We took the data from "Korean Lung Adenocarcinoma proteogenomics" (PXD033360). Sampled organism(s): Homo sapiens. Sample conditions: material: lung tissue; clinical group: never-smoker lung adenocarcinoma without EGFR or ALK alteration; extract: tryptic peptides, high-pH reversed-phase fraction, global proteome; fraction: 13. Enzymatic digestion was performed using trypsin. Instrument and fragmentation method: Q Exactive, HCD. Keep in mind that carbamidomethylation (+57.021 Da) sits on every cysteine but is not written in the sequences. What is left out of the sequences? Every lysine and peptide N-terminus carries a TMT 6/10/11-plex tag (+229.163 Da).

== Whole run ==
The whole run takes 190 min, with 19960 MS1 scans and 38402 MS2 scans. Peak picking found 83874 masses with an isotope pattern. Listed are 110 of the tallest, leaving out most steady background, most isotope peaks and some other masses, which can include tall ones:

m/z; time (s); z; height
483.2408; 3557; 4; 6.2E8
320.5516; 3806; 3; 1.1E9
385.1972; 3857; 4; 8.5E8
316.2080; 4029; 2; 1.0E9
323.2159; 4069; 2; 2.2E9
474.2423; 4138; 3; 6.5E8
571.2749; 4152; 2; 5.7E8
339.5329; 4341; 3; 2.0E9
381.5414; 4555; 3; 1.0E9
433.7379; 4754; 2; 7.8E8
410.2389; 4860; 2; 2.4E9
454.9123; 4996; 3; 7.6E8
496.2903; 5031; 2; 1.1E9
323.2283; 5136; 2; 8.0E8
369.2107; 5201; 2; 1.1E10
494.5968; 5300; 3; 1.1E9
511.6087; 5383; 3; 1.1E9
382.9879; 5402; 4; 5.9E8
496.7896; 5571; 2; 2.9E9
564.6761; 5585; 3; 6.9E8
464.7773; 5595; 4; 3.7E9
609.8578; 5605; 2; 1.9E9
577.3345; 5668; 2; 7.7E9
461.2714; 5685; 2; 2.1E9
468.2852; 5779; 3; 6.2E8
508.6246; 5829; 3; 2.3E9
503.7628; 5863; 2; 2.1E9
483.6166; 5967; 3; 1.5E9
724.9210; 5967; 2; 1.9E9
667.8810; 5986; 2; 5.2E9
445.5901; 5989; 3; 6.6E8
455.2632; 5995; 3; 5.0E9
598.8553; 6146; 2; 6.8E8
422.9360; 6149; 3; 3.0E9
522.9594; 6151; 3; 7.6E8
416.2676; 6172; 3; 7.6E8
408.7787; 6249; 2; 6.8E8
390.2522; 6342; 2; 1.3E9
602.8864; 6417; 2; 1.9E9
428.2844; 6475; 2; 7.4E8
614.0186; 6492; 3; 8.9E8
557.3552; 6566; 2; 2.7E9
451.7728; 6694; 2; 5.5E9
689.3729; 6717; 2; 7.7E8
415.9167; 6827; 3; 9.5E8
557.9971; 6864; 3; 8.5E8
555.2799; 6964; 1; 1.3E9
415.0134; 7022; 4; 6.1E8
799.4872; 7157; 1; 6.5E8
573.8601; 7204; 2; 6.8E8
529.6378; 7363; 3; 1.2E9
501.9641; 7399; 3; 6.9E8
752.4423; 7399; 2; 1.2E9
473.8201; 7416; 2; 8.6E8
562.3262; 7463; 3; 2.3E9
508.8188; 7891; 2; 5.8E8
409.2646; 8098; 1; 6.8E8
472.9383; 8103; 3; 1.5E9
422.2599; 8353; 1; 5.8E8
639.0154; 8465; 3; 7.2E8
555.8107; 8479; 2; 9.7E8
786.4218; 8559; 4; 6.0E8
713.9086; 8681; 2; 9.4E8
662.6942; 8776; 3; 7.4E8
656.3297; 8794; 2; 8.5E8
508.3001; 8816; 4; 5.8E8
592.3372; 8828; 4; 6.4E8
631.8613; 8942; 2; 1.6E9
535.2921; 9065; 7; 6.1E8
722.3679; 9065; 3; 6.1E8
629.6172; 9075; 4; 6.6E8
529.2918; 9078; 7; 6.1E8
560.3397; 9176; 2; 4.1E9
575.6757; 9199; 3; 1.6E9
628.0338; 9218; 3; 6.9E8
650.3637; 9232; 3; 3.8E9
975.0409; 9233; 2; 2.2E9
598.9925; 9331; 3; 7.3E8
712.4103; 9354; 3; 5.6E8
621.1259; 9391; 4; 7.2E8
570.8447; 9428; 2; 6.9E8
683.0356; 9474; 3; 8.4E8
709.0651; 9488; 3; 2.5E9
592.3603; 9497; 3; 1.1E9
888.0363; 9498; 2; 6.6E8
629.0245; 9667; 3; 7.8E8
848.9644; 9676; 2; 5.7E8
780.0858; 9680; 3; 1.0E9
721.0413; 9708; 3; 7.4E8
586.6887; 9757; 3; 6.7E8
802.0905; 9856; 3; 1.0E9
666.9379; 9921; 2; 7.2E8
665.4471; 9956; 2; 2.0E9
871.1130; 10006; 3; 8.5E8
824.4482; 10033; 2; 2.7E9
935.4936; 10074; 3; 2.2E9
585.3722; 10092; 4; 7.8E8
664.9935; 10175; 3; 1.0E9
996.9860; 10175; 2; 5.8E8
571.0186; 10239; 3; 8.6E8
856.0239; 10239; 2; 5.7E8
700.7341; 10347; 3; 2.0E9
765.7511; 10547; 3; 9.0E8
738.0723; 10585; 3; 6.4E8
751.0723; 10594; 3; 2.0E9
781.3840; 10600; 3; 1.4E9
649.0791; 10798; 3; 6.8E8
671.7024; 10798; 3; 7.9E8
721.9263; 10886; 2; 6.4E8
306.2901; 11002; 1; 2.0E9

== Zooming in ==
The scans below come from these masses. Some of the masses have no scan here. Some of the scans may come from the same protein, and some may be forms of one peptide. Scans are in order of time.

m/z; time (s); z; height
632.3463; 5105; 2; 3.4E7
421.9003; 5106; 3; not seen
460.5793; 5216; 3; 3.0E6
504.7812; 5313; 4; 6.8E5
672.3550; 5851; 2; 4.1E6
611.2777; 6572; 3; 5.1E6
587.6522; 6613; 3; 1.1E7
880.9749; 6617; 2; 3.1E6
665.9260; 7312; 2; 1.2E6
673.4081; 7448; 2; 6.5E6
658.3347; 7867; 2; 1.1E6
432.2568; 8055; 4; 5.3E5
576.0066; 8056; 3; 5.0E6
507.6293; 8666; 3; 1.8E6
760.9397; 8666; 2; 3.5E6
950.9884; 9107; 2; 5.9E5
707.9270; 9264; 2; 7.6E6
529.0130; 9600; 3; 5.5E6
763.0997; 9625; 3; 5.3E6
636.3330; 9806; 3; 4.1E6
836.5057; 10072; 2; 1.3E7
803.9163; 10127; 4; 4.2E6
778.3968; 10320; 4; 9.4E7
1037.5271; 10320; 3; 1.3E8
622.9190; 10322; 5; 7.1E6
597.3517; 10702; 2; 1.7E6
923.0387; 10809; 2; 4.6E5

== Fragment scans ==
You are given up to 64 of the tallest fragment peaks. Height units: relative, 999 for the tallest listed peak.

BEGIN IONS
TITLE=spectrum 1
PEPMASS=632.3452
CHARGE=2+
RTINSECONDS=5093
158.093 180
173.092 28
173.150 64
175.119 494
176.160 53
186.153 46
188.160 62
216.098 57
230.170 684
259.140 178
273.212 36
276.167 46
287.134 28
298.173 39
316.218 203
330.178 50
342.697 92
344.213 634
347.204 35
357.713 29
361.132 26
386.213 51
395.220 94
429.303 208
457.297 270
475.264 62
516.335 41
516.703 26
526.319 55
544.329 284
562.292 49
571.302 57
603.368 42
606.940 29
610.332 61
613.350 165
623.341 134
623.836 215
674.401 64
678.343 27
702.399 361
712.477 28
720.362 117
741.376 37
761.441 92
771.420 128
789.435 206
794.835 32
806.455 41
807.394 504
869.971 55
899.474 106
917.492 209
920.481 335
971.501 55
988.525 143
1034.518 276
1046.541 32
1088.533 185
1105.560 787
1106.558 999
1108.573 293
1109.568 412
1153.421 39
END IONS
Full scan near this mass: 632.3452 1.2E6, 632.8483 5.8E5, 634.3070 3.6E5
Peptide: NLSSASQATR (almost certain)
From: Plakophilin-3 (PKP3, Q9Y446)
Labelled peaks: 175.119 is y1 | 276.167 is y2 | 347.204 is y3 | 475.264 is y4 | 562.292 is y5 | 720.362 is y7 | 807.394 is y8 | 920.481 is y9 | 344.213 is b1 | 457.297 is b2 | 544.329 is b3 | 702.399 is b5 | 789.435 is b6 | 917.492 is b7 | 988.525 is b8 | 158.093 is y1-NH3 | 259.140 is y2-NH3 | 330.178 is y3-NH3 | 526.319 is b3-H2O | 613.350 is b4-H2O | 771.420 is b6-H2O | 899.474 is b7-H2O | 971.501 is b8-NH3 | 316.218 is a1 | 429.303 is a2 | 516.335 is a3 | 674.401 is a5 | 761.441 is a6 | 623.341 is precursor-H2O^2+ | 623.836 is precursor-NH3^2+ | 173.092 is internal AT | 216.098 is internal SQ | 287.134 is internal ASQ | 230.170 is tag ion

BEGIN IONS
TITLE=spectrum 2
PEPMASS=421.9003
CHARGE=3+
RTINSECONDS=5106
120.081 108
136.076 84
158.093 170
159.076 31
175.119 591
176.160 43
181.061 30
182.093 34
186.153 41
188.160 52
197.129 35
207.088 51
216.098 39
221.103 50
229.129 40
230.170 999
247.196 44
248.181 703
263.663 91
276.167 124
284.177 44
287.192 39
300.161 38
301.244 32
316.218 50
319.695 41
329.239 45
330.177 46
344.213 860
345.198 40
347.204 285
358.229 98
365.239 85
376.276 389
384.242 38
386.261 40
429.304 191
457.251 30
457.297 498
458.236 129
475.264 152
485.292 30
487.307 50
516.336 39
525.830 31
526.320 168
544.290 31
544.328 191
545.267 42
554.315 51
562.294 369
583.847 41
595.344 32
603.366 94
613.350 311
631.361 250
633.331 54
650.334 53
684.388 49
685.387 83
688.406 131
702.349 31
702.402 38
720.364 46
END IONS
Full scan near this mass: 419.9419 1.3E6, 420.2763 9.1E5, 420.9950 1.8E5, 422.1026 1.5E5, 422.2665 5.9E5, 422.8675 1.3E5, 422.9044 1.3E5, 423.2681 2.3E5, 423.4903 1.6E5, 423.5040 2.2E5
Same neutral mass as scan 1, at another charge and at about the same time. The peaks in common include scan 1's b3, b5, y1, y2, y3, y4, y5 and y7.
Peptide: NLSSASQATR (almost certain)
From: Plakophilin-3 (PKP3, Q9Y446)
Labelled peaks: 175.119 is y1 | 276.167 is y2 | 347.204 is y3 | 475.264 is y4 | 562.294 is y5 | 633.331 is y6 | 720.364 is y7 | 344.213 is b1 | 457.297 is b2 | 544.328 is b3 | 631.361 is b4 | 702.402 is b5 | 158.093 is y1-NH3 | 330.177 is y3-NH3 | 457.251 is y4-H2O | 458.236 is y4-NH3 | 229.129 is y4-H2O^2+ | 545.267 is y5-NH3 | 702.349 is y7-H2O | 526.320 is b3-H2O | 613.350 is b4-H2O | 684.388 is b5-H2O | 316.218 is a1 | 429.304 is a2 | 516.336 is a3 | 603.366 is a4 | 159.076 is internal SA | 216.098 is internal SQ | 230.170 is tag ion

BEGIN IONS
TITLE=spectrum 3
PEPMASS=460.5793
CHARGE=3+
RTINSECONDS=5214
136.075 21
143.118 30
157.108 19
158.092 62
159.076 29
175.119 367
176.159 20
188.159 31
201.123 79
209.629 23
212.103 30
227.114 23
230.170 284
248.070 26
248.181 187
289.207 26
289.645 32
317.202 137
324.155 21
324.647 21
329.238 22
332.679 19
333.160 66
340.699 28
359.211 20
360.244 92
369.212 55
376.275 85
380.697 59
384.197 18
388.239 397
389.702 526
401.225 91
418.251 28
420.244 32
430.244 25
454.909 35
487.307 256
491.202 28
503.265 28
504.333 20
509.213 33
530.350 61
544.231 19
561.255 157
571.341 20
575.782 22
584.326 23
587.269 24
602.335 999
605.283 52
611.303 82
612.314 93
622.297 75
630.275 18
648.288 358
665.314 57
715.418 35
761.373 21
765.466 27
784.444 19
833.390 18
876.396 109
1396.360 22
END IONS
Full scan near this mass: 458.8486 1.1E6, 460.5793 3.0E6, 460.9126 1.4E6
Peptide: SAVDLSCSRR (almost certain)
From: Plakophilin-3 (PKP3, Q9Y446)
Labelled peaks: 175.119 is y1 | 418.251 is y3 | 209.629 is y3^2+ | 289.645 is y4^2+ | 665.314 is y5 | 333.160 is y5^2+ | 389.702 is y6^2+ | 317.202 is b1 | 388.239 is b2 | 487.307 is b3 | 602.335 is b4 | 715.418 is b5 | 157.108 is y1-H2O | 158.092 is y1-NH3 | 401.225 is y3-NH3 | 561.255 is y4-NH3 | 648.288 is y5-NH3 | 324.155 is y5-H2O^2+ | 324.647 is y5-NH3^2+ | 761.373 is y6-NH3 | 380.697 is y6-H2O^2+ | 876.396 is y7-NH3 | 584.326 is b4-H2O | 784.444 is b6-H2O | 289.207 is a1 | 360.244 is a2 | 454.909 is precursor-NH3^3+ | 201.123 is internal LS | 248.070 is internal SC | 491.202 is internal SCSR | 230.170 is tag ion

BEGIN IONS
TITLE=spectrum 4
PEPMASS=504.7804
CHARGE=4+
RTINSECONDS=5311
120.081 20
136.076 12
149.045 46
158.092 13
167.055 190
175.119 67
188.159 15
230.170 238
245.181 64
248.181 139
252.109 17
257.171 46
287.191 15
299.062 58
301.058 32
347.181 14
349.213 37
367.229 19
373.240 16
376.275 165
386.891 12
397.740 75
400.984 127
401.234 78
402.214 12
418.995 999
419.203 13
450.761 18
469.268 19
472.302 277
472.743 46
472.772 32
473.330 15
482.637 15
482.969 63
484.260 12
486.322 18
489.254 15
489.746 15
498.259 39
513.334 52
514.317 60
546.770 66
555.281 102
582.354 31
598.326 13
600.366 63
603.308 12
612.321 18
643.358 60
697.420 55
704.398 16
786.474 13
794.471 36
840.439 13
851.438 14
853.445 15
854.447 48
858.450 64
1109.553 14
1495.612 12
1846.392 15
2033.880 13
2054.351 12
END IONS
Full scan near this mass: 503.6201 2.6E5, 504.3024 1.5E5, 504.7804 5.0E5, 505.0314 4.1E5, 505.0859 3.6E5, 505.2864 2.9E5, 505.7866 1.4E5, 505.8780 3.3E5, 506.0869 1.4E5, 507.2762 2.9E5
Peptide: GNIETNHNLPPSHK (almost certain)
From: Isocitrate dehydrogenase [NAD] subunit gamma, mitochondrial (IDH3G, P51553)
Labelled peaks: 376.275 is y1 | 513.334 is y2 | 257.171 is y2^2+ | 600.366 is y3 | 697.420 is y4 | 349.213 is y4^2+ | 794.471 is y5 | 397.740 is y5^2+ | 386.891 is y8^3+ | 287.191 is b1 | 401.234 is b2 | 514.317 is b3 | 643.358 is b4 | 858.450 is b6 | 498.259 is b7^2+ | 1109.553 is b8 | 555.281 is b8^2+ | 582.354 is y3-H2O | 840.439 is b6-H2O | 489.254 is b7-H2O^2+ | 489.746 is b7-NH3^2+ | 546.770 is b8-NH3^2+ | 603.308 is b9-NH3^2+ | 373.240 is a2 | 486.322 is a3 | 419.203 is internal PPSH | 230.170 is tag ion

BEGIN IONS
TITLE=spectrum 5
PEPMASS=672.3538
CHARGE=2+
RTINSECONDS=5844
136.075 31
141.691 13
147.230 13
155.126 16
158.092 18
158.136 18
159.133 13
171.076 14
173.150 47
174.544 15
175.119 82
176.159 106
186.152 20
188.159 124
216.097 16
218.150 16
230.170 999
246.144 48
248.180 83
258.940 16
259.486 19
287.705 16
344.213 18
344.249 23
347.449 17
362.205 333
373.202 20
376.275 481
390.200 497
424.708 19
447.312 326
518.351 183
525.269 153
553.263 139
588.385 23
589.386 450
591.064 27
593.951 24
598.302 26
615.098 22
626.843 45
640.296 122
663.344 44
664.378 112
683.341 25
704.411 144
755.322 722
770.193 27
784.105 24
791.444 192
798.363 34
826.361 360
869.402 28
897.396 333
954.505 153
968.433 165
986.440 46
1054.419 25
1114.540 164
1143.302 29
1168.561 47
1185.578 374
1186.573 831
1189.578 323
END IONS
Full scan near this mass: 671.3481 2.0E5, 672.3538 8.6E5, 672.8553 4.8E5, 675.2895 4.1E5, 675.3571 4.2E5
Peptide: CYSDAAAK (almost certain)
From: Plakophilin-3 (PKP3, Q9Y446)
Labelled peaks: 376.275 is y1 | 447.312 is y2 | 518.351 is y3 | 589.386 is y4 | 704.411 is y5 | 791.444 is y6 | 954.505 is y7 | 390.200 is b1 | 553.263 is b2 | 640.296 is b3 | 755.322 is b4 | 826.361 is b5 | 897.396 is b6 | 968.433 is b7 | 362.205 is a1 | 525.269 is a2 | 798.363 is a5 | 869.402 is a6 | 663.344 is precursor-H2O^2+ | 136.075 is imm(Y) | 230.170 is tag ion

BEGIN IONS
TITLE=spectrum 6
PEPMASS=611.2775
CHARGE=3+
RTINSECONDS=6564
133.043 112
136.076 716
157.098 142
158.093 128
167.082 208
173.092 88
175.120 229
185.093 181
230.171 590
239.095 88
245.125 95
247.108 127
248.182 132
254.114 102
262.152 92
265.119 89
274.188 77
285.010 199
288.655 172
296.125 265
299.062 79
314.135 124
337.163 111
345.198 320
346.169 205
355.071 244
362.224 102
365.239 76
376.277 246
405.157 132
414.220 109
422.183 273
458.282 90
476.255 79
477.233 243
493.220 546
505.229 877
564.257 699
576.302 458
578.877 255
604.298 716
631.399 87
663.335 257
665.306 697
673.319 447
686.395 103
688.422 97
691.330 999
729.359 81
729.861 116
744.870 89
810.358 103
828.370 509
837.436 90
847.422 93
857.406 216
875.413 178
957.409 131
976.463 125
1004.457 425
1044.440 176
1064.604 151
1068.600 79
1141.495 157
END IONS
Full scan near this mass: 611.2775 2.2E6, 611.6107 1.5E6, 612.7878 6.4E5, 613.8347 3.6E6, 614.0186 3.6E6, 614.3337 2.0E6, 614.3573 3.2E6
Peptide: DCVSPSEYTAACSR (almost certain)
From: Vacuolar protein sorting-associated protein 28 homolog (VPS28, Q9UK41)
Labelled peaks: 175.120 is y1 | 262.152 is y2 | 422.183 is y3 | 493.220 is y4 | 564.257 is y5 | 665.306 is y6 | 828.370 is y7 | 957.409 is y8 | 1044.440 is y9 | 1141.495 is y10 | 345.198 is b1 | 505.229 is b2 | 604.298 is b3 | 691.330 is b4 | 875.413 is b6 | 1004.457 is b7 | 158.093 is y1-NH3 | 245.125 is y2-NH3 | 405.157 is y3-NH3 | 810.358 is y7-H2O | 673.319 is b4-H2O | 857.406 is b6-H2O | 477.233 is a2 | 576.302 is a3 | 663.335 is a4 | 847.422 is a6 | 976.463 is a7 | 157.098 is internal SP-CO | 167.082 is internal SP-H2O | 173.092 is internal TA | 185.093 is internal SP | 247.108 is internal YT-H2O | 265.119 is internal YT | 296.125 is internal PSE-H2O | 314.135 is internal PSE | 133.043 is imm(C(cam)) | 136.076 is imm(Y) | 230.171 is tag ion

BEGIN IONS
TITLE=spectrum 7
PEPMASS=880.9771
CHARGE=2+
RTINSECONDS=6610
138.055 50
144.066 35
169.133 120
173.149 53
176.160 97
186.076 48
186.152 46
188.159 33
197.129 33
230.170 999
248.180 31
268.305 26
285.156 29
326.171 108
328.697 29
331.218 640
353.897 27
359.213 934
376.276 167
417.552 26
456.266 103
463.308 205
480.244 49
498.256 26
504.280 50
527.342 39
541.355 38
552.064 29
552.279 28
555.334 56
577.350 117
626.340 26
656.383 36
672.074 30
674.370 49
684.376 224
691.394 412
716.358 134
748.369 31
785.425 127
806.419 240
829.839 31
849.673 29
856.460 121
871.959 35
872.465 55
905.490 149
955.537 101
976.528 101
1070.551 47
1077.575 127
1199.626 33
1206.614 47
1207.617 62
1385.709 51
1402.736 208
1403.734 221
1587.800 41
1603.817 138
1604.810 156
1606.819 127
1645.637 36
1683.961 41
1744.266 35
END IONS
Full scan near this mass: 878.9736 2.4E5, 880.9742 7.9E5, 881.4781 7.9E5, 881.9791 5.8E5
Peptide: EPVETAVDNNSK (almost certain)
From: Anamorsin (CIAPIN1, Q6FI81)
Labelled peaks: 376.276 is y1 | 463.308 is y2 | 577.350 is y3 | 691.394 is y4 | 806.419 is y5 | 905.490 is y6 | 976.528 is y7 | 1077.575 is y8 | 1206.614 is y9 | 1402.736 is y11 | 359.213 is b1 | 456.266 is b2 | 555.334 is b3 | 684.376 is b4 | 785.425 is b5 | 856.460 is b6 | 955.537 is b7 | 1070.551 is b8 | 674.370 is y4-NH3 | 1385.709 is y11-NH3 | 331.218 is a1 | 527.342 is a3 | 656.383 is a4 | 872.465 is precursor-NH3^2+ | 169.133 is internal PV-CO | 197.129 is internal PV | 326.171 is internal PVE | 498.256 is internal PVETA | 230.170 is tag ion | 1207.617 is y9 isotope | 1403.734 is y11 isotope

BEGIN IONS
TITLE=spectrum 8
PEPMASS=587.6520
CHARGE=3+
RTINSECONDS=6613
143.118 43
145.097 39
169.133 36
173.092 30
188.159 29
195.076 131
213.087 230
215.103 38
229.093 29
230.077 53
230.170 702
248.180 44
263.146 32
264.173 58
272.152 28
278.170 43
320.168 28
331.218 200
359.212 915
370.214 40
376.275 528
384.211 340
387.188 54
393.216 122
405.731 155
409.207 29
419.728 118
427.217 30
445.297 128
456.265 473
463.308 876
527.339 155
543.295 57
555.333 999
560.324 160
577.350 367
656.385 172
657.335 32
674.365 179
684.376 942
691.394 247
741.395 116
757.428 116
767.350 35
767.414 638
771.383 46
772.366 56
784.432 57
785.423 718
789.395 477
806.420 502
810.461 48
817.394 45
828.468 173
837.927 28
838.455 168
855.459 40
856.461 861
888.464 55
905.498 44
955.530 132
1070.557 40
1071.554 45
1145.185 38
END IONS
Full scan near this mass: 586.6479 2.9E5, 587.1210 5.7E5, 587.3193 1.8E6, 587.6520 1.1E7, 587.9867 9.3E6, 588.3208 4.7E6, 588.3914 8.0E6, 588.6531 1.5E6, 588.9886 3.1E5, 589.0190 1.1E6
The same neutral mass as scan 7, in a different charge state and at about the same time. Shared peaks include that scan's b6, b7, b8, y1, y2, y3, y4 and y5.
Peptide: EPVETAVDNNSK (almost certain)
From: Anamorsin (CIAPIN1, Q6FI81)
Labelled peaks: 376.275 is y1 | 463.308 is y2 | 577.350 is y3 | 691.394 is y4 | 806.420 is y5 | 359.212 is b1 | 456.265 is b2 | 555.333 is b3 | 684.376 is b4 | 785.423 is b5 | 856.461 is b6 | 955.530 is b7 | 1070.557 is b8 | 445.297 is y2-H2O | 560.324 is y3-NH3 | 674.365 is y4-NH3 | 789.395 is y5-NH3 | 888.464 is y6-NH3 | 767.414 is b5-H2O | 838.455 is b6-H2O | 331.218 is a1 | 527.339 is a3 | 656.385 is a4 | 757.428 is a5 | 828.468 is a6 | 145.097 is internal TA-CO | 173.092 is internal TA | 215.103 is internal VD | 229.093 is internal NN | 230.077 is internal DN | 387.188 is internal TAVD | 427.217 is internal PVET | 230.170 is tag ion | 1071.554 is b8 isotope

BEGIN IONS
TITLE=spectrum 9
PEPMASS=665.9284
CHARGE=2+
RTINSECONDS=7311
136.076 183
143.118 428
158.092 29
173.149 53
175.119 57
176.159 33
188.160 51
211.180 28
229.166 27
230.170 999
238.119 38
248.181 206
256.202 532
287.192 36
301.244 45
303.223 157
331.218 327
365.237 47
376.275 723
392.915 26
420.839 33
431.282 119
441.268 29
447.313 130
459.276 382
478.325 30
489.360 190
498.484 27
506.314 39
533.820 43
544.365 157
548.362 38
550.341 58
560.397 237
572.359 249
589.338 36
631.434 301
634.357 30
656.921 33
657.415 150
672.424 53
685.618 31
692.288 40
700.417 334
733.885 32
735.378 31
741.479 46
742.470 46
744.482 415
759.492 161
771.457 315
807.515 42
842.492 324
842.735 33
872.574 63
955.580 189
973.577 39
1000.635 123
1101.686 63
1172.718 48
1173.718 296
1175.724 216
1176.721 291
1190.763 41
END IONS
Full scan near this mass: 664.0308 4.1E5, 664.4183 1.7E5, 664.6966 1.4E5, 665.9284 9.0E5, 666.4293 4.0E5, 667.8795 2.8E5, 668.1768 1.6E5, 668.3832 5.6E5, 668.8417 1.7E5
Peptide: TQLQAAIK (almost certain)
From: Single-pass membrane and coiled-coil domain-containing protein 3 (SMCO3, A2RU48)
Labelled peaks: 376.275 is y1 | 489.360 is y2 | 560.397 is y3 | 631.434 is y4 | 759.492 is y5 | 872.574 is y6 | 1000.635 is y7 | 331.218 is b1 | 459.276 is b2 | 572.359 is b3 | 700.417 is b4 | 771.457 is b5 | 842.492 is b6 | 955.580 is b7 | 742.470 is y5-NH3 | 441.268 is b2-H2O | 303.223 is a1 | 431.282 is a2 | 544.365 is a3 | 672.424 is a4 | 656.921 is precursor-H2O^2+ | 657.415 is precursor-NH3^2+ | 230.170 is tag ion

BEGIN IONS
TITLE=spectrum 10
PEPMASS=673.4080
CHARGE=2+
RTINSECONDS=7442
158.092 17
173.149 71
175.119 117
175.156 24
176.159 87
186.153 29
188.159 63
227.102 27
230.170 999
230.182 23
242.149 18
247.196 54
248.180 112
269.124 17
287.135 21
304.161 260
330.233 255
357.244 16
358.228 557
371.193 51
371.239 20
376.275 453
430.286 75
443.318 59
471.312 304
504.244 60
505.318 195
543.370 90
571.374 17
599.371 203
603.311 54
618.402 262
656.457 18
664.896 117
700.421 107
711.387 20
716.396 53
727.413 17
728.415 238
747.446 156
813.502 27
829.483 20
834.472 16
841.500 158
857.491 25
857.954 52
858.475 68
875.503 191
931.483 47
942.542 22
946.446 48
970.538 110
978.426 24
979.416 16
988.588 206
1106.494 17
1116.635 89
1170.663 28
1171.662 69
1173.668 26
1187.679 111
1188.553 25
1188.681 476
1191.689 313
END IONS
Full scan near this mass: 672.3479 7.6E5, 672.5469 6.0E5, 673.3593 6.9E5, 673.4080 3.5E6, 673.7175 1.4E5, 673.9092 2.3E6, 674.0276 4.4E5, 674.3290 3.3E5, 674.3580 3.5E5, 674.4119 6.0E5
Peptide: QLQELEK (more likely than not); QIQELEK (less likely)
The sequence fits with Ile and with Leu.
From: E3 ubiquitin-protein ligase TRIM21 (TRIM21, P19474) (or a close relative)
Labelled peaks, assuming the first: 376.275 is y1 | 505.318 is y2 | 618.402 is y3 | 747.446 is y4 | 875.503 is y5 | 988.588 is y6 | 358.228 is b1 | 471.312 is b2 | 599.371 is b3 | 728.415 is b4 | 841.500 is b5 | 970.538 is b6 | 857.491 is y5-H2O | 858.475 is y5-NH3 | 711.387 is b4-NH3 | 330.233 is a1 | 443.318 is a2 | 571.374 is a3 | 700.421 is a4 | 813.502 is a5 | 942.542 is a6 | 664.896 is precursor-NH3^2+ | 242.149 is internal LQ | 371.193 is internal LQE | 230.170 is tag ion
Probably mixed in: NCVLLSRPEISTDER (3+), giving 175.119 is y1 | 304.161 is y2 | 504.244 is b2 | 603.311 is b3 | 716.396 is b4 | 829.483 is b5 | 946.446 is y8

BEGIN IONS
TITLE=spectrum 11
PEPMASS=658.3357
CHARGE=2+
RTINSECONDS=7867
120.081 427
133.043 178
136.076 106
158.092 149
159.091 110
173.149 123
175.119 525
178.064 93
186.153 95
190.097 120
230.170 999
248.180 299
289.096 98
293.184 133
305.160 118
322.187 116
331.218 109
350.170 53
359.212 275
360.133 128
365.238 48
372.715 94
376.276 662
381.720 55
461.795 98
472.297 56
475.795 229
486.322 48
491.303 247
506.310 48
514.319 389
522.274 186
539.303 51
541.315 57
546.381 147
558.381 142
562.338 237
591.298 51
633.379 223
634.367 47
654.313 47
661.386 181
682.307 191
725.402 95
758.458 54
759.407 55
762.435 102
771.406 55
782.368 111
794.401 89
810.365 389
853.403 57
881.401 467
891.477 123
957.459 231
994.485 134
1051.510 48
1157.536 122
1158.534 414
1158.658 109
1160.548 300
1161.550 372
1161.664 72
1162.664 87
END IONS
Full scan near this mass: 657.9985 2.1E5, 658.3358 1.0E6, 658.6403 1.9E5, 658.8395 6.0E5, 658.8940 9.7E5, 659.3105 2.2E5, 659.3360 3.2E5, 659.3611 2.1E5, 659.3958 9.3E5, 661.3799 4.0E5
Peptide: EYCQAIFR (almost certain)
From: Reversion-inducing cysteine-rich protein with Kazal motifs (RECK, O95980)
Labelled peaks: 175.119 is y1 | 322.187 is y2 | 506.310 is y4 | 634.367 is y5 | 794.401 is y6 | 957.459 is y7 | 359.212 is b1 | 522.274 is b2 | 682.307 is b3 | 810.365 is b4 | 881.401 is b5 | 994.485 is b6 | 158.092 is y1-NH3 | 305.160 is y2-NH3 | 331.218 is a1 | 654.313 is a3 | 782.368 is a4 | 853.403 is a5 | 360.133 is internal CQA | 120.081 is imm(F) | 133.043 is imm(C(cam)) | 136.076 is imm(Y) | 230.170 is tag ion

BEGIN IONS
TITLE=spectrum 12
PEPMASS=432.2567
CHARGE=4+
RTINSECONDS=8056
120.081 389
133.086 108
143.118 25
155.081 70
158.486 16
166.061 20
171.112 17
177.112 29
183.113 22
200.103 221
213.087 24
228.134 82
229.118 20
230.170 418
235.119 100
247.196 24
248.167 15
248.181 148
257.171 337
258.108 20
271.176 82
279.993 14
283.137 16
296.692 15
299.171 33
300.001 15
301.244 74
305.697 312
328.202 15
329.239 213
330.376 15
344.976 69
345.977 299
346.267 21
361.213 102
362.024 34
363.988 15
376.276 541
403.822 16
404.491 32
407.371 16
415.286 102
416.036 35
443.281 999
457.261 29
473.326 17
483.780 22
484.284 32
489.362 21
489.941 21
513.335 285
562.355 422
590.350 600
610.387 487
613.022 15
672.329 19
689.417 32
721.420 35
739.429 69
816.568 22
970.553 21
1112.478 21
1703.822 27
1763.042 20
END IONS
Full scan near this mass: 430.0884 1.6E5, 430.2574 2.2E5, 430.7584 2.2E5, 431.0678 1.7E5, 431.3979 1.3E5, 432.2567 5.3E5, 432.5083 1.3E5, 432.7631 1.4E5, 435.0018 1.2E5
Peptide: VNFVAGAVEPHK (almost certain)
From: V-type proton ATPase 116 kDa subunit a 3 (TCIRG1, Q13488)
Labelled peaks: 376.276 is y1 | 513.335 is y2 | 257.171 is y2^2+ | 610.387 is y3 | 305.697 is y3^2+ | 739.429 is y4 | 483.780 is y7^2+ | 329.239 is b1 | 443.281 is b2 | 590.350 is b3 | 689.417 is b4 | 721.420 is y4-H2O | 361.213 is y4-H2O^2+ | 970.553 is b8-NH3 | 301.244 is a1 | 415.286 is a2 | 562.355 is a3 | 143.118 is internal VA-CO | 171.112 is internal VA | 200.103 is internal AGA | 228.134 is internal VAG | 229.118 is internal VE | 235.119 is internal PH | 299.171 is internal VAGA | 120.081 is imm(F) | 230.170 is tag ion

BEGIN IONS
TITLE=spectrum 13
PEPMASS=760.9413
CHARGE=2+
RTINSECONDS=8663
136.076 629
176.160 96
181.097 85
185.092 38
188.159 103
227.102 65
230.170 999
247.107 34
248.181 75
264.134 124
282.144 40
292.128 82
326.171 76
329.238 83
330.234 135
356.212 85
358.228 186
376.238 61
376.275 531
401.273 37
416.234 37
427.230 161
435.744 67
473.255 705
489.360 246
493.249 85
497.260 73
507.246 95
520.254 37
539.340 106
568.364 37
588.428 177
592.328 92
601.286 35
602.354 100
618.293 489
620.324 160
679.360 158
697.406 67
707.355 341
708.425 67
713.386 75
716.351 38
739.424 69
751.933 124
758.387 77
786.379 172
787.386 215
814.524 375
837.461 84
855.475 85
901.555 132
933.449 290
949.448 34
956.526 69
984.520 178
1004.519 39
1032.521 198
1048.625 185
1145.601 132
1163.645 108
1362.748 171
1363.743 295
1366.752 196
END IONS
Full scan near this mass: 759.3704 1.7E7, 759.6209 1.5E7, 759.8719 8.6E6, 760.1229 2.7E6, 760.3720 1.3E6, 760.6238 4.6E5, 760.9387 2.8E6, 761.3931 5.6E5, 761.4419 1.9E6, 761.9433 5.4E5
Peptide: QDFSPEVLK (almost certain)
From: Rab3 GTPase-activating protein non-catalytic subunit (RAB3GAP2, Q9H2M9)
Labelled peaks: 376.275 is y1 | 489.360 is y2 | 588.428 is y3 | 814.524 is y5 | 901.555 is y6 | 1048.625 is y7 | 1163.645 is y8 | 358.228 is b1 | 473.255 is b2 | 620.324 is b3 | 707.355 is b4 | 933.449 is b6 | 1032.521 is b7 | 1145.601 is b8 | 787.386 is b5-NH3 | 330.234 is a1 | 592.328 is a3 | 679.360 is a4 | 1004.519 is a7 | 751.933 is precursor-H2O^2+ | 185.092 is internal SP | 227.102 is internal PE | 326.171 is internal PEV | 230.170 is tag ion

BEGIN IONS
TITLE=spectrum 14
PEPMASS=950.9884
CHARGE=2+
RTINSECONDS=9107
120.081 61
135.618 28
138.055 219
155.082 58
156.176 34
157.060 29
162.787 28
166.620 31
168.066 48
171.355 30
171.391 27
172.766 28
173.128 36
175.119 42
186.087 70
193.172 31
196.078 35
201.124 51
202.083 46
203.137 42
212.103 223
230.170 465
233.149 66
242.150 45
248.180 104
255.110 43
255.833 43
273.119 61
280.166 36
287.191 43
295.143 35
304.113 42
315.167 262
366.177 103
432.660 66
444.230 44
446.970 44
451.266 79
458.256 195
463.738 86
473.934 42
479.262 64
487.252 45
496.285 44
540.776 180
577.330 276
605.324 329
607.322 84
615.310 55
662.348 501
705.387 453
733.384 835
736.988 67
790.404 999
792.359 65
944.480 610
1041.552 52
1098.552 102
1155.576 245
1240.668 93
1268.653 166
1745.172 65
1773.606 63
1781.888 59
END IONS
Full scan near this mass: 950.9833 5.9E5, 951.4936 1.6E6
Peptide: GGGGFGAGPGPGGLQSGQTI (almost certain)
From: Transcriptional regulator protein Pur-beta (PURB, Q96QR8)
Labelled peaks: 233.149 is y2 | 287.191 is b1 | 458.256 is b4 | 605.324 is b5 | 662.348 is b6 | 733.384 is b7 | 790.404 is b8 | 944.480 is b10 | 1098.552 is b12 | 1155.576 is b13 | 1268.653 is b14 | 487.252 is y5-H2O | 615.310 is y6-H2O | 577.330 is a5 | 705.387 is a7 | 1240.668 is a14 | 155.082 is internal GP | 186.087 is internal GQ | 212.103 is internal GPG | 242.150 is internal LQ | 255.110 is internal QSG-H2O | 273.119 is internal QSG | 366.177 is internal PGPGG | 479.262 is internal PGPGGL | 120.081 is imm(F) | 230.170 is tag ion

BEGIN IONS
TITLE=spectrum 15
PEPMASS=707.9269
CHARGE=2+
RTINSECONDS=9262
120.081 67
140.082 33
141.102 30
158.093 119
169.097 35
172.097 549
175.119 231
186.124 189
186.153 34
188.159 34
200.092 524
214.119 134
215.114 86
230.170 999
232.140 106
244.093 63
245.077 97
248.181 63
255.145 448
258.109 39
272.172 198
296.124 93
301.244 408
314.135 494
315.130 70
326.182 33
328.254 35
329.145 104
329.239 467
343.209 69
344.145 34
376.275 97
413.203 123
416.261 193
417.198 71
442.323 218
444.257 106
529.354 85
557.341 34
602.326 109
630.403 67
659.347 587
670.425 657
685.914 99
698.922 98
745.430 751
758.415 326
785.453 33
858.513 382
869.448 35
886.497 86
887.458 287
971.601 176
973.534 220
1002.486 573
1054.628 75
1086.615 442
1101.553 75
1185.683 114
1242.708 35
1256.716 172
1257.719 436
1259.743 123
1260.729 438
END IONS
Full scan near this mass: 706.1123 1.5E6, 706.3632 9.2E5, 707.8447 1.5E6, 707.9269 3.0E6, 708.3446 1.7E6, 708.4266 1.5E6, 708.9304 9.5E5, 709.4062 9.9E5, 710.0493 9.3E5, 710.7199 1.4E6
Peptide: VLSTDILTAPR (almost certain)
From: Ral GTPase-activating protein subunit alpha-2 (RALGAPA2, Q2PPJ7)
Labelled peaks: 175.119 is y1 | 272.172 is y2 | 343.209 is y3 | 444.257 is y4 | 557.341 is y5 | 670.425 is y6 | 785.453 is y7 | 886.497 is y8 | 973.534 is y9 | 1086.615 is y10 | 329.239 is b1 | 442.323 is b2 | 529.354 is b3 | 630.403 is b4 | 745.430 is b5 | 858.513 is b6 | 971.601 is b7 | 158.093 is y1-NH3 | 255.145 is y2-NH3 | 326.182 is y3-NH3 | 1054.628 is b8-H2O | 301.244 is a1 | 698.922 is precursor-H2O^2+ | 141.102 is internal AP-CO | 169.097 is internal AP | 417.198 is internal LSTD | 230.170 is tag ion

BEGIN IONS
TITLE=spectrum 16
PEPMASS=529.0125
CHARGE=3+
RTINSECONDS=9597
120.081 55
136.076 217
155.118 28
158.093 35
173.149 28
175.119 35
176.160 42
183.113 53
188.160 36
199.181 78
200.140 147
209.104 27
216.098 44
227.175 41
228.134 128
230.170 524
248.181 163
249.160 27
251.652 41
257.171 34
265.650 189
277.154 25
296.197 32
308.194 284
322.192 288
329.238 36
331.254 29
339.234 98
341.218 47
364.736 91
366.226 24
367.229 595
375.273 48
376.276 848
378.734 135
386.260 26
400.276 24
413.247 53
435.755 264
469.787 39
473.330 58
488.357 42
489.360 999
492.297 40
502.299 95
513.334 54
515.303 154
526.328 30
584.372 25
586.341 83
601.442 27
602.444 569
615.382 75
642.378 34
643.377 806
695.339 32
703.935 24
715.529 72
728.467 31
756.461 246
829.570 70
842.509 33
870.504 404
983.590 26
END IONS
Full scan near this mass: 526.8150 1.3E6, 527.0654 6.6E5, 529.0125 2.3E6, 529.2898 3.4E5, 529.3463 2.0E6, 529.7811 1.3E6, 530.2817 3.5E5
Peptide: HYLINILLK (almost certain)
From: Ral GTPase-activating protein subunit alpha-2 (RALGAPA2, Q2PPJ7)
Labelled peaks: 376.276 is y1 | 489.360 is y2 | 602.444 is y3 | 715.529 is y4 | 829.570 is y5 | 367.229 is b1 | 265.650 is b2^2+ | 643.377 is b3 | 322.192 is b3^2+ | 756.461 is b4 | 378.734 is b4^2+ | 870.504 is b5 | 435.755 is b5^2+ | 983.590 is b6 | 492.297 is b6^2+ | 339.234 is a1 | 502.299 is a2 | 615.382 is a3 | 728.467 is a4 | 842.509 is a5 | 199.181 is internal LI-CO | 200.140 is internal IN-CO | 227.175 is internal LI | 228.134 is internal IN | 249.160 is internal YL-CO | 277.154 is internal YL | 341.218 is internal LIN | 136.076 is imm(Y) | 230.170 is tag ion

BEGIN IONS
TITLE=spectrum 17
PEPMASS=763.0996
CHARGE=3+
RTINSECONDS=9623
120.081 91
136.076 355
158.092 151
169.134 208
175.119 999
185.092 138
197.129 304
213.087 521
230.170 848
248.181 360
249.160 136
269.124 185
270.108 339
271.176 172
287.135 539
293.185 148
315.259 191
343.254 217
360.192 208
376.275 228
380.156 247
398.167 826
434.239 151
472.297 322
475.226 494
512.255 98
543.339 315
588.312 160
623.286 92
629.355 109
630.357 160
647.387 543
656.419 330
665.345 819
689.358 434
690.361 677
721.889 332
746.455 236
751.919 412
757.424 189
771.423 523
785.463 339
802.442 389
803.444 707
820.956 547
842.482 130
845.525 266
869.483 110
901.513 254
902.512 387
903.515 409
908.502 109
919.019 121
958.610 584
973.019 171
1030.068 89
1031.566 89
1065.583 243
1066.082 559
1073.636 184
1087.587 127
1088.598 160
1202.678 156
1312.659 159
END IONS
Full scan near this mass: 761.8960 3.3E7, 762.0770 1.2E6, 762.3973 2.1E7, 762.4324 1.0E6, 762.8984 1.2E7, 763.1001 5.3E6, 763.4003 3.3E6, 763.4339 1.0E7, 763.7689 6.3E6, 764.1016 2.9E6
Peptide: IEAIEGSREDIVVPVYLR (almost certain)
From: Ubiquitin carboxyl-terminal hydrolase 11 (USP11, P51784)
Labelled peaks: 175.119 is y1 | 647.387 is y5 | 746.455 is y6 | 845.525 is y7 | 958.610 is y8 | 1073.636 is y9 | 1202.678 is y10 | 751.919 is y13^2+ | 908.502 is y16^2+ | 973.019 is y17^2+ | 343.254 is b1 | 472.297 is b2 | 543.339 is b3 | 656.419 is b4 | 785.463 is b5 | 842.482 is b6 | 665.345 is b10^2+ | 721.889 is b11^2+ | 771.423 is b12^2+ | 820.956 is b13^2+ | 869.483 is b14^2+ | 919.019 is b15^2+ | 158.092 is y1-NH3 | 271.176 is y2-NH3 | 434.239 is y3-NH3 | 630.357 is y5-NH3 | 1312.659 is b10-NH3 | 315.259 is a1 | 757.424 is precursor-NH3^3+ | 169.134 is internal VP-CO | 197.129 is internal VP | 360.192 is internal PVY | 136.076 is imm(Y) | 230.170 is tag ion

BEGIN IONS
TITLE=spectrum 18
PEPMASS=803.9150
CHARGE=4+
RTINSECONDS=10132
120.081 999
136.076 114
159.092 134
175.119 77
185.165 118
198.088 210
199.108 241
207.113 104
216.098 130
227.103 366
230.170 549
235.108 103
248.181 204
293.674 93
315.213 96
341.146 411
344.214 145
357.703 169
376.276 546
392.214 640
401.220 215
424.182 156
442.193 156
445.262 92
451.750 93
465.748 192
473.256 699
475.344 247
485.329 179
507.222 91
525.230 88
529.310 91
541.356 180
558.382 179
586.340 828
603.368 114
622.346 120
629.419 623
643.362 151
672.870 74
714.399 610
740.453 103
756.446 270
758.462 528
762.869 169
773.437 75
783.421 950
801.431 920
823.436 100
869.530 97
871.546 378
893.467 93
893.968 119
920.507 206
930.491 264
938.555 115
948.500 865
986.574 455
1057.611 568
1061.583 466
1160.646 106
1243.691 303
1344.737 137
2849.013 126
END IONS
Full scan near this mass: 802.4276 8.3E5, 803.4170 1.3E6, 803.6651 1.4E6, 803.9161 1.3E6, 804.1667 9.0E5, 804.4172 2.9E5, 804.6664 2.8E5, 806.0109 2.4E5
Peptide: NEIQSFLVSDPENTTWADIEAM[Oxidation]VK picked at isotope +1 (more likely than not)
From: Next to BRCA1 gene 1 protein (NBR1, Q14596), if the peptide is right
Labelled peaks: 376.276 is y1 | 475.344 is y2 | 344.214 is b1 | 473.256 is b2 | 586.340 is b3 | 714.399 is b4 | 801.431 is b5 | 948.500 is b6 | 1061.583 is b7 | 1160.646 is b8 | 558.382 is y3-CH4SO | 629.419 is y4-CH4SO | 758.462 is y5-CH4SO | 871.546 is y6-CH4SO | 986.574 is y7-CH4SO | 1057.611 is y8-CH4SO | 1243.691 is y9-CH4SO | 1344.737 is y10-CH4SO | 783.421 is b5-H2O | 930.491 is b6-H2O | 445.262 is a2 | 773.437 is a5 | 920.507 is a6 | 198.088 is internal QS-H2O | 199.108 is internal PE-CO | 207.113 is internal SF-CO | 216.098 is internal QS | 227.103 is internal PE | 235.108 is internal SF | 341.146 is internal PEN | 442.193 is internal PENT | 120.081 is imm(F) | 159.092 is imm(W) | 230.170 is tag ion

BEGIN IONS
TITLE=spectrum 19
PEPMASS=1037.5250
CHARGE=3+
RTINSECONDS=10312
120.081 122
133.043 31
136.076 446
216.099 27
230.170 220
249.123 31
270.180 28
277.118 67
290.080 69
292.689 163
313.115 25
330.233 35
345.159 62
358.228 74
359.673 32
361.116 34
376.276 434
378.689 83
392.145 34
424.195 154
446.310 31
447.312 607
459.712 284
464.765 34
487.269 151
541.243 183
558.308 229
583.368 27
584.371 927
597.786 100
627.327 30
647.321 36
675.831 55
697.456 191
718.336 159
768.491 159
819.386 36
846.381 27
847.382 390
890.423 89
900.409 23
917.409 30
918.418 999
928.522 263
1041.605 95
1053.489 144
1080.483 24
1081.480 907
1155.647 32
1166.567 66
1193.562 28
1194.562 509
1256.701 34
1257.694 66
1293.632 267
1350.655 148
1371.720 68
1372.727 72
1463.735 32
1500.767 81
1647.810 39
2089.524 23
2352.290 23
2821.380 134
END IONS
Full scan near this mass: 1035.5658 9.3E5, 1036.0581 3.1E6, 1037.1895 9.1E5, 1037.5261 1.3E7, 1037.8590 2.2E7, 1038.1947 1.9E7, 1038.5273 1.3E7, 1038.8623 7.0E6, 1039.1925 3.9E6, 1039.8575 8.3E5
Peptide: QEACEAYLVGLFEDTNLCAIHAK (almost certain)
From: Histone H3.1 (H3C1, P68431)
Labelled peaks: 376.276 is y1 | 447.312 is y2 | 584.371 is y3 | 292.689 is y3^2+ | 697.456 is y4 | 768.491 is y5 | 928.522 is y6 | 464.765 is y6^2+ | 1041.605 is y7 | 1155.647 is y8 | 1256.701 is y9 | 1371.720 is y10 | 1500.767 is y11 | 358.228 is b1 | 487.269 is b2 | 558.308 is b3 | 718.336 is b4 | 847.382 is b5 | 918.418 is b6 | 1081.480 is b7 | 1194.562 is b8 | 1293.632 is b9 | 1350.655 is b10 | 1463.735 is b11 | 900.409 is b6-H2O | 330.233 is a1 | 819.386 is a5 | 890.423 is a6 | 1053.489 is a7 | 1166.567 is a8 | 216.099 is internal TN | 249.123 is internal FE-CO | 270.180 is internal LVG | 277.118 is internal FE | 290.080 is internal CE | 345.159 is internal LCA | 361.116 is internal EAC | 392.145 is internal FED | 120.081 is imm(F) | 133.043 is imm(C(cam)) | 136.076 is imm(Y) | 230.170 is tag ion | 1372.727 is y10 isotope

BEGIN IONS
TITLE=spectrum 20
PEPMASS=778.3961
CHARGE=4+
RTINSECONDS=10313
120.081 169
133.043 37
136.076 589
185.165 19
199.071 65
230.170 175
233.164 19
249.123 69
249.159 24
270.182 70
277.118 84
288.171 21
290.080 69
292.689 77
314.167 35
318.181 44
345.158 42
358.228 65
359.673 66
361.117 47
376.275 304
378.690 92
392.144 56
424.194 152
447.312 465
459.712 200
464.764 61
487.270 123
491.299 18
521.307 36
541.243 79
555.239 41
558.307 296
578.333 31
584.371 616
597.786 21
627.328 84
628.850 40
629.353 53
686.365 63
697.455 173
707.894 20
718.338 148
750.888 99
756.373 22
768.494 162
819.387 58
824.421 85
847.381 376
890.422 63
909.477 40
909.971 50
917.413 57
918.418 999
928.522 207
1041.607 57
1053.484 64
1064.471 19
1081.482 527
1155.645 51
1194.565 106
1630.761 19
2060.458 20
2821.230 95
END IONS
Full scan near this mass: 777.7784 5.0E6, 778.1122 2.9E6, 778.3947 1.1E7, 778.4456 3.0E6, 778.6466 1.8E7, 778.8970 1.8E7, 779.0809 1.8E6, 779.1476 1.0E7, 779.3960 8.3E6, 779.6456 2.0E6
The same neutral mass as scan 19, in a different charge state and at about the same time. Shared peaks include scan 19's y3, y3^2+, y4, y5, y6, y6^2+, y7 and y8.
Peptide: QEACEAYLVGLFEDTNLCAIHAK (almost certain)
From: Histone H3.1 (H3C1, P68431)
Labelled peaks: 376.275 is y1 | 447.312 is y2 | 584.371 is y3 | 292.689 is y3^2+ | 697.455 is y4 | 768.494 is y5 | 928.522 is y6 | 464.764 is y6^2+ | 1041.607 is y7 | 521.307 is y7^2+ | 1155.645 is y8 | 578.333 is y8^2+ | 628.850 is y9^2+ | 686.365 is y10^2+ | 750.888 is y11^2+ | 824.421 is y12^2+ | 909.477 is y14^2+ | 358.228 is b1 | 487.270 is b2 | 558.307 is b3 | 718.338 is b4 | 847.381 is b5 | 918.418 is b6 | 1081.482 is b7 | 1194.565 is b8 | 819.387 is a5 | 890.422 is a6 | 1053.484 is a7 | 249.123 is internal FE-CO | 270.182 is internal LVG | 277.118 is internal FE | 290.080 is internal CE | 318.181 is internal GLF | 345.158 is internal LCA | 361.117 is internal EAC | 392.144 is internal FED | 120.081 is imm(F) | 133.043 is imm(C(cam)) | 136.076 is imm(Y) | 230.170 is tag ion | 629.353 is y9^2+ isotope | 909.971 is y14^2+ isotope

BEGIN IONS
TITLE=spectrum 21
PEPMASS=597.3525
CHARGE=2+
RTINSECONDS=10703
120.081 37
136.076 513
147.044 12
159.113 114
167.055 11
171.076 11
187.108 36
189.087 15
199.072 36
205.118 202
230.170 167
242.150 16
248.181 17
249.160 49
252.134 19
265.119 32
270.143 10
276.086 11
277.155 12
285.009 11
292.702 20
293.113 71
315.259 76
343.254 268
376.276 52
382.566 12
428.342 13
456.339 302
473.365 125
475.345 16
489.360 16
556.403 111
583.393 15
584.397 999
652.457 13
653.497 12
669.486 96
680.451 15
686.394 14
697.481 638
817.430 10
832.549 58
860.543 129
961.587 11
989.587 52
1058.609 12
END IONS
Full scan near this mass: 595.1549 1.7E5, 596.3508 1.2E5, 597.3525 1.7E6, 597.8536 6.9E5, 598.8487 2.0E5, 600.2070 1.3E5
Peptide: LLQLYESV (almost certain)
From: Rab3 GTPase-activating protein non-catalytic subunit (RAB3GAP2, Q9H2M9)
Labelled peaks: 205.118 is y2 | 343.254 is b1 | 456.339 is b2 | 584.397 is b3 | 697.481 is b4 | 860.543 is b5 | 989.587 is b6 | 187.108 is y2-H2O | 680.451 is b4-NH3 | 1058.609 is b7-H2O | 315.259 is a1 | 428.342 is a2 | 556.403 is a3 | 669.486 is a4 | 832.549 is a5 | 961.587 is a6 | 242.150 is internal LQ | 249.160 is internal LY-CO | 265.119 is internal YE-CO | 277.155 is internal LY | 293.113 is internal YE | 136.076 is imm(Y) | 230.170 is tag ion

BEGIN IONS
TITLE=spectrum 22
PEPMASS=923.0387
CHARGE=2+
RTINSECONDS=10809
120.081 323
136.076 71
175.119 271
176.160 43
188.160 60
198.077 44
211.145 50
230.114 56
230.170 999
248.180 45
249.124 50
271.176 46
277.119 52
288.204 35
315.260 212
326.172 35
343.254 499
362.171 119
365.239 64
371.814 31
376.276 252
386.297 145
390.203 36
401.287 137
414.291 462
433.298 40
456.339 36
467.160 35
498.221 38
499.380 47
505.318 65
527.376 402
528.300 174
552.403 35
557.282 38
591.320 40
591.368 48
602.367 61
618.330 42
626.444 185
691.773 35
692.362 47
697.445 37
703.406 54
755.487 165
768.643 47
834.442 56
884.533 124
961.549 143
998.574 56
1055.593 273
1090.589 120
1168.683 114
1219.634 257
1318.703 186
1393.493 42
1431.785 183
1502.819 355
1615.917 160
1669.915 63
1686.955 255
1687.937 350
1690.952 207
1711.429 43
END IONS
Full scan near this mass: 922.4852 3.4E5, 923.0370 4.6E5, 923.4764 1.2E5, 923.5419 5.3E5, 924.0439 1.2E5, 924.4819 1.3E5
Peptide: LALVEENGIFELLR (almost certain)
From: Plakophilin-3 (PKP3, Q9Y446)
Labelled peaks: 175.119 is y1 | 288.204 is y2 | 401.287 is y3 | 961.549 is y8 | 1090.589 is y9 | 1219.634 is y10 | 1318.703 is y11 | 1431.785 is y12 | 1502.819 is y13 | 343.254 is b1 | 414.291 is b2 | 527.376 is b3 | 626.444 is b4 | 755.487 is b5 | 884.533 is b6 | 998.574 is b7 | 1055.593 is b8 | 1168.683 is b9 | 271.176 is y2-NH3 | 315.260 is a1 | 386.297 is a2 | 499.380 is a3 | 249.124 is internal FE-CO | 277.119 is internal FE | 390.203 is internal IFE | 120.081 is imm(F) | 230.170 is tag ion

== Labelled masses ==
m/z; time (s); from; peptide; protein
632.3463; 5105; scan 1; NLSSASQATR; PKP3
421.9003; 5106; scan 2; NLSSASQATR; PKP3
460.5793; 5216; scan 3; SAVDLSCSRR; PKP3
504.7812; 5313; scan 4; GNIETNHNLPPSHK; IDH3G
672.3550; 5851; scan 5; CYSDAAAK; PKP3
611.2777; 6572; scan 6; DCVSPSEYTAACSR; VPS28
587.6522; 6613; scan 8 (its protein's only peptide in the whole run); EPVETAVDNNSK; CIAPIN1 (rests on one peptide)
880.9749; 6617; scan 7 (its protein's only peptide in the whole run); EPVETAVDNNSK; CIAPIN1 (rests on one peptide)
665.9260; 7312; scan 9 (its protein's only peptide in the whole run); TQLQAAIK; SMCO3 (rests on one peptide)
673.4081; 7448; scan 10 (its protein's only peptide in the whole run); QLQELEK (I or L uncertain); TRIM21 (or a close relative) (rests on one peptide)
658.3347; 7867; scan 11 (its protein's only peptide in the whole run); EYCQAIFR; RECK (rests on one peptide)
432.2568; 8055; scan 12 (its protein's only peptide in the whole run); VNFVAGAVEPHK; TCIRG1 (rests on one peptide)
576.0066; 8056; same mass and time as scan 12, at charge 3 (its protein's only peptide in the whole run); VNFVAGAVEPHK; TCIRG1 (rests on one peptide)
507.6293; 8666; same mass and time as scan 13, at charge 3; QDFSPEVLK; RAB3GAP2
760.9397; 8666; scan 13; QDFSPEVLK; RAB3GAP2
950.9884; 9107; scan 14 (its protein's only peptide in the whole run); GGGGFGAGPGPGGLQSGQTI; PURB (rests on one peptide)
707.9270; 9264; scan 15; VLSTDILTAPR; RALGAPA2
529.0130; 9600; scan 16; HYLINILLK; RALGAPA2
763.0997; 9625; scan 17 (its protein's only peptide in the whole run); IEAIEGSREDIVVPVYLR; USP11 (rests on one peptide)
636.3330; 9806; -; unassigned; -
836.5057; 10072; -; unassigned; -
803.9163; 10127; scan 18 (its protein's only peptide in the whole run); NEIQSFLVSDPENTTWADIEAM[Oxidation]VK picked at isotope +1 (uncertain); NBR1, if the peptide is right (rests on one peptide)
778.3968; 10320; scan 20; QEACEAYLVGLFEDTNLCAIHAK; H3C1
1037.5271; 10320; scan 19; QEACEAYLVGLFEDTNLCAIHAK; H3C1
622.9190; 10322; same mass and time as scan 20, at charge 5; QEACEAYLVGLFEDTNLCAIHAK; H3C1
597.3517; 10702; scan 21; LLQLYESV; RAB3GAP2
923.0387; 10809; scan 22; LALVEENGIFELLR; PKP3

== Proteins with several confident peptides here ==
- Scans 1, 2, 3, 5 and 22: 4 peptides of Plakophilin-3 (PKP3, Q9Y446). These scans cover residues 123-132, 347-354, 397-410 and 484-493 of its 797 residues.
- Scans 13 and 21: 2 peptides of Rab3 GTPase-activating protein non-catalytic subunit (RAB3GAP2, Q9H2M9). These scans cover residues 642-649 and 949-957 of its 1393 residues.
- Scans 15 and 16: 2 peptides of Ral GTPase-activating protein subunit alpha-2 (RALGAPA2, Q2PPJ7). These scans cover residues 1088-1098 and 1139-1147 of its 1873 residues.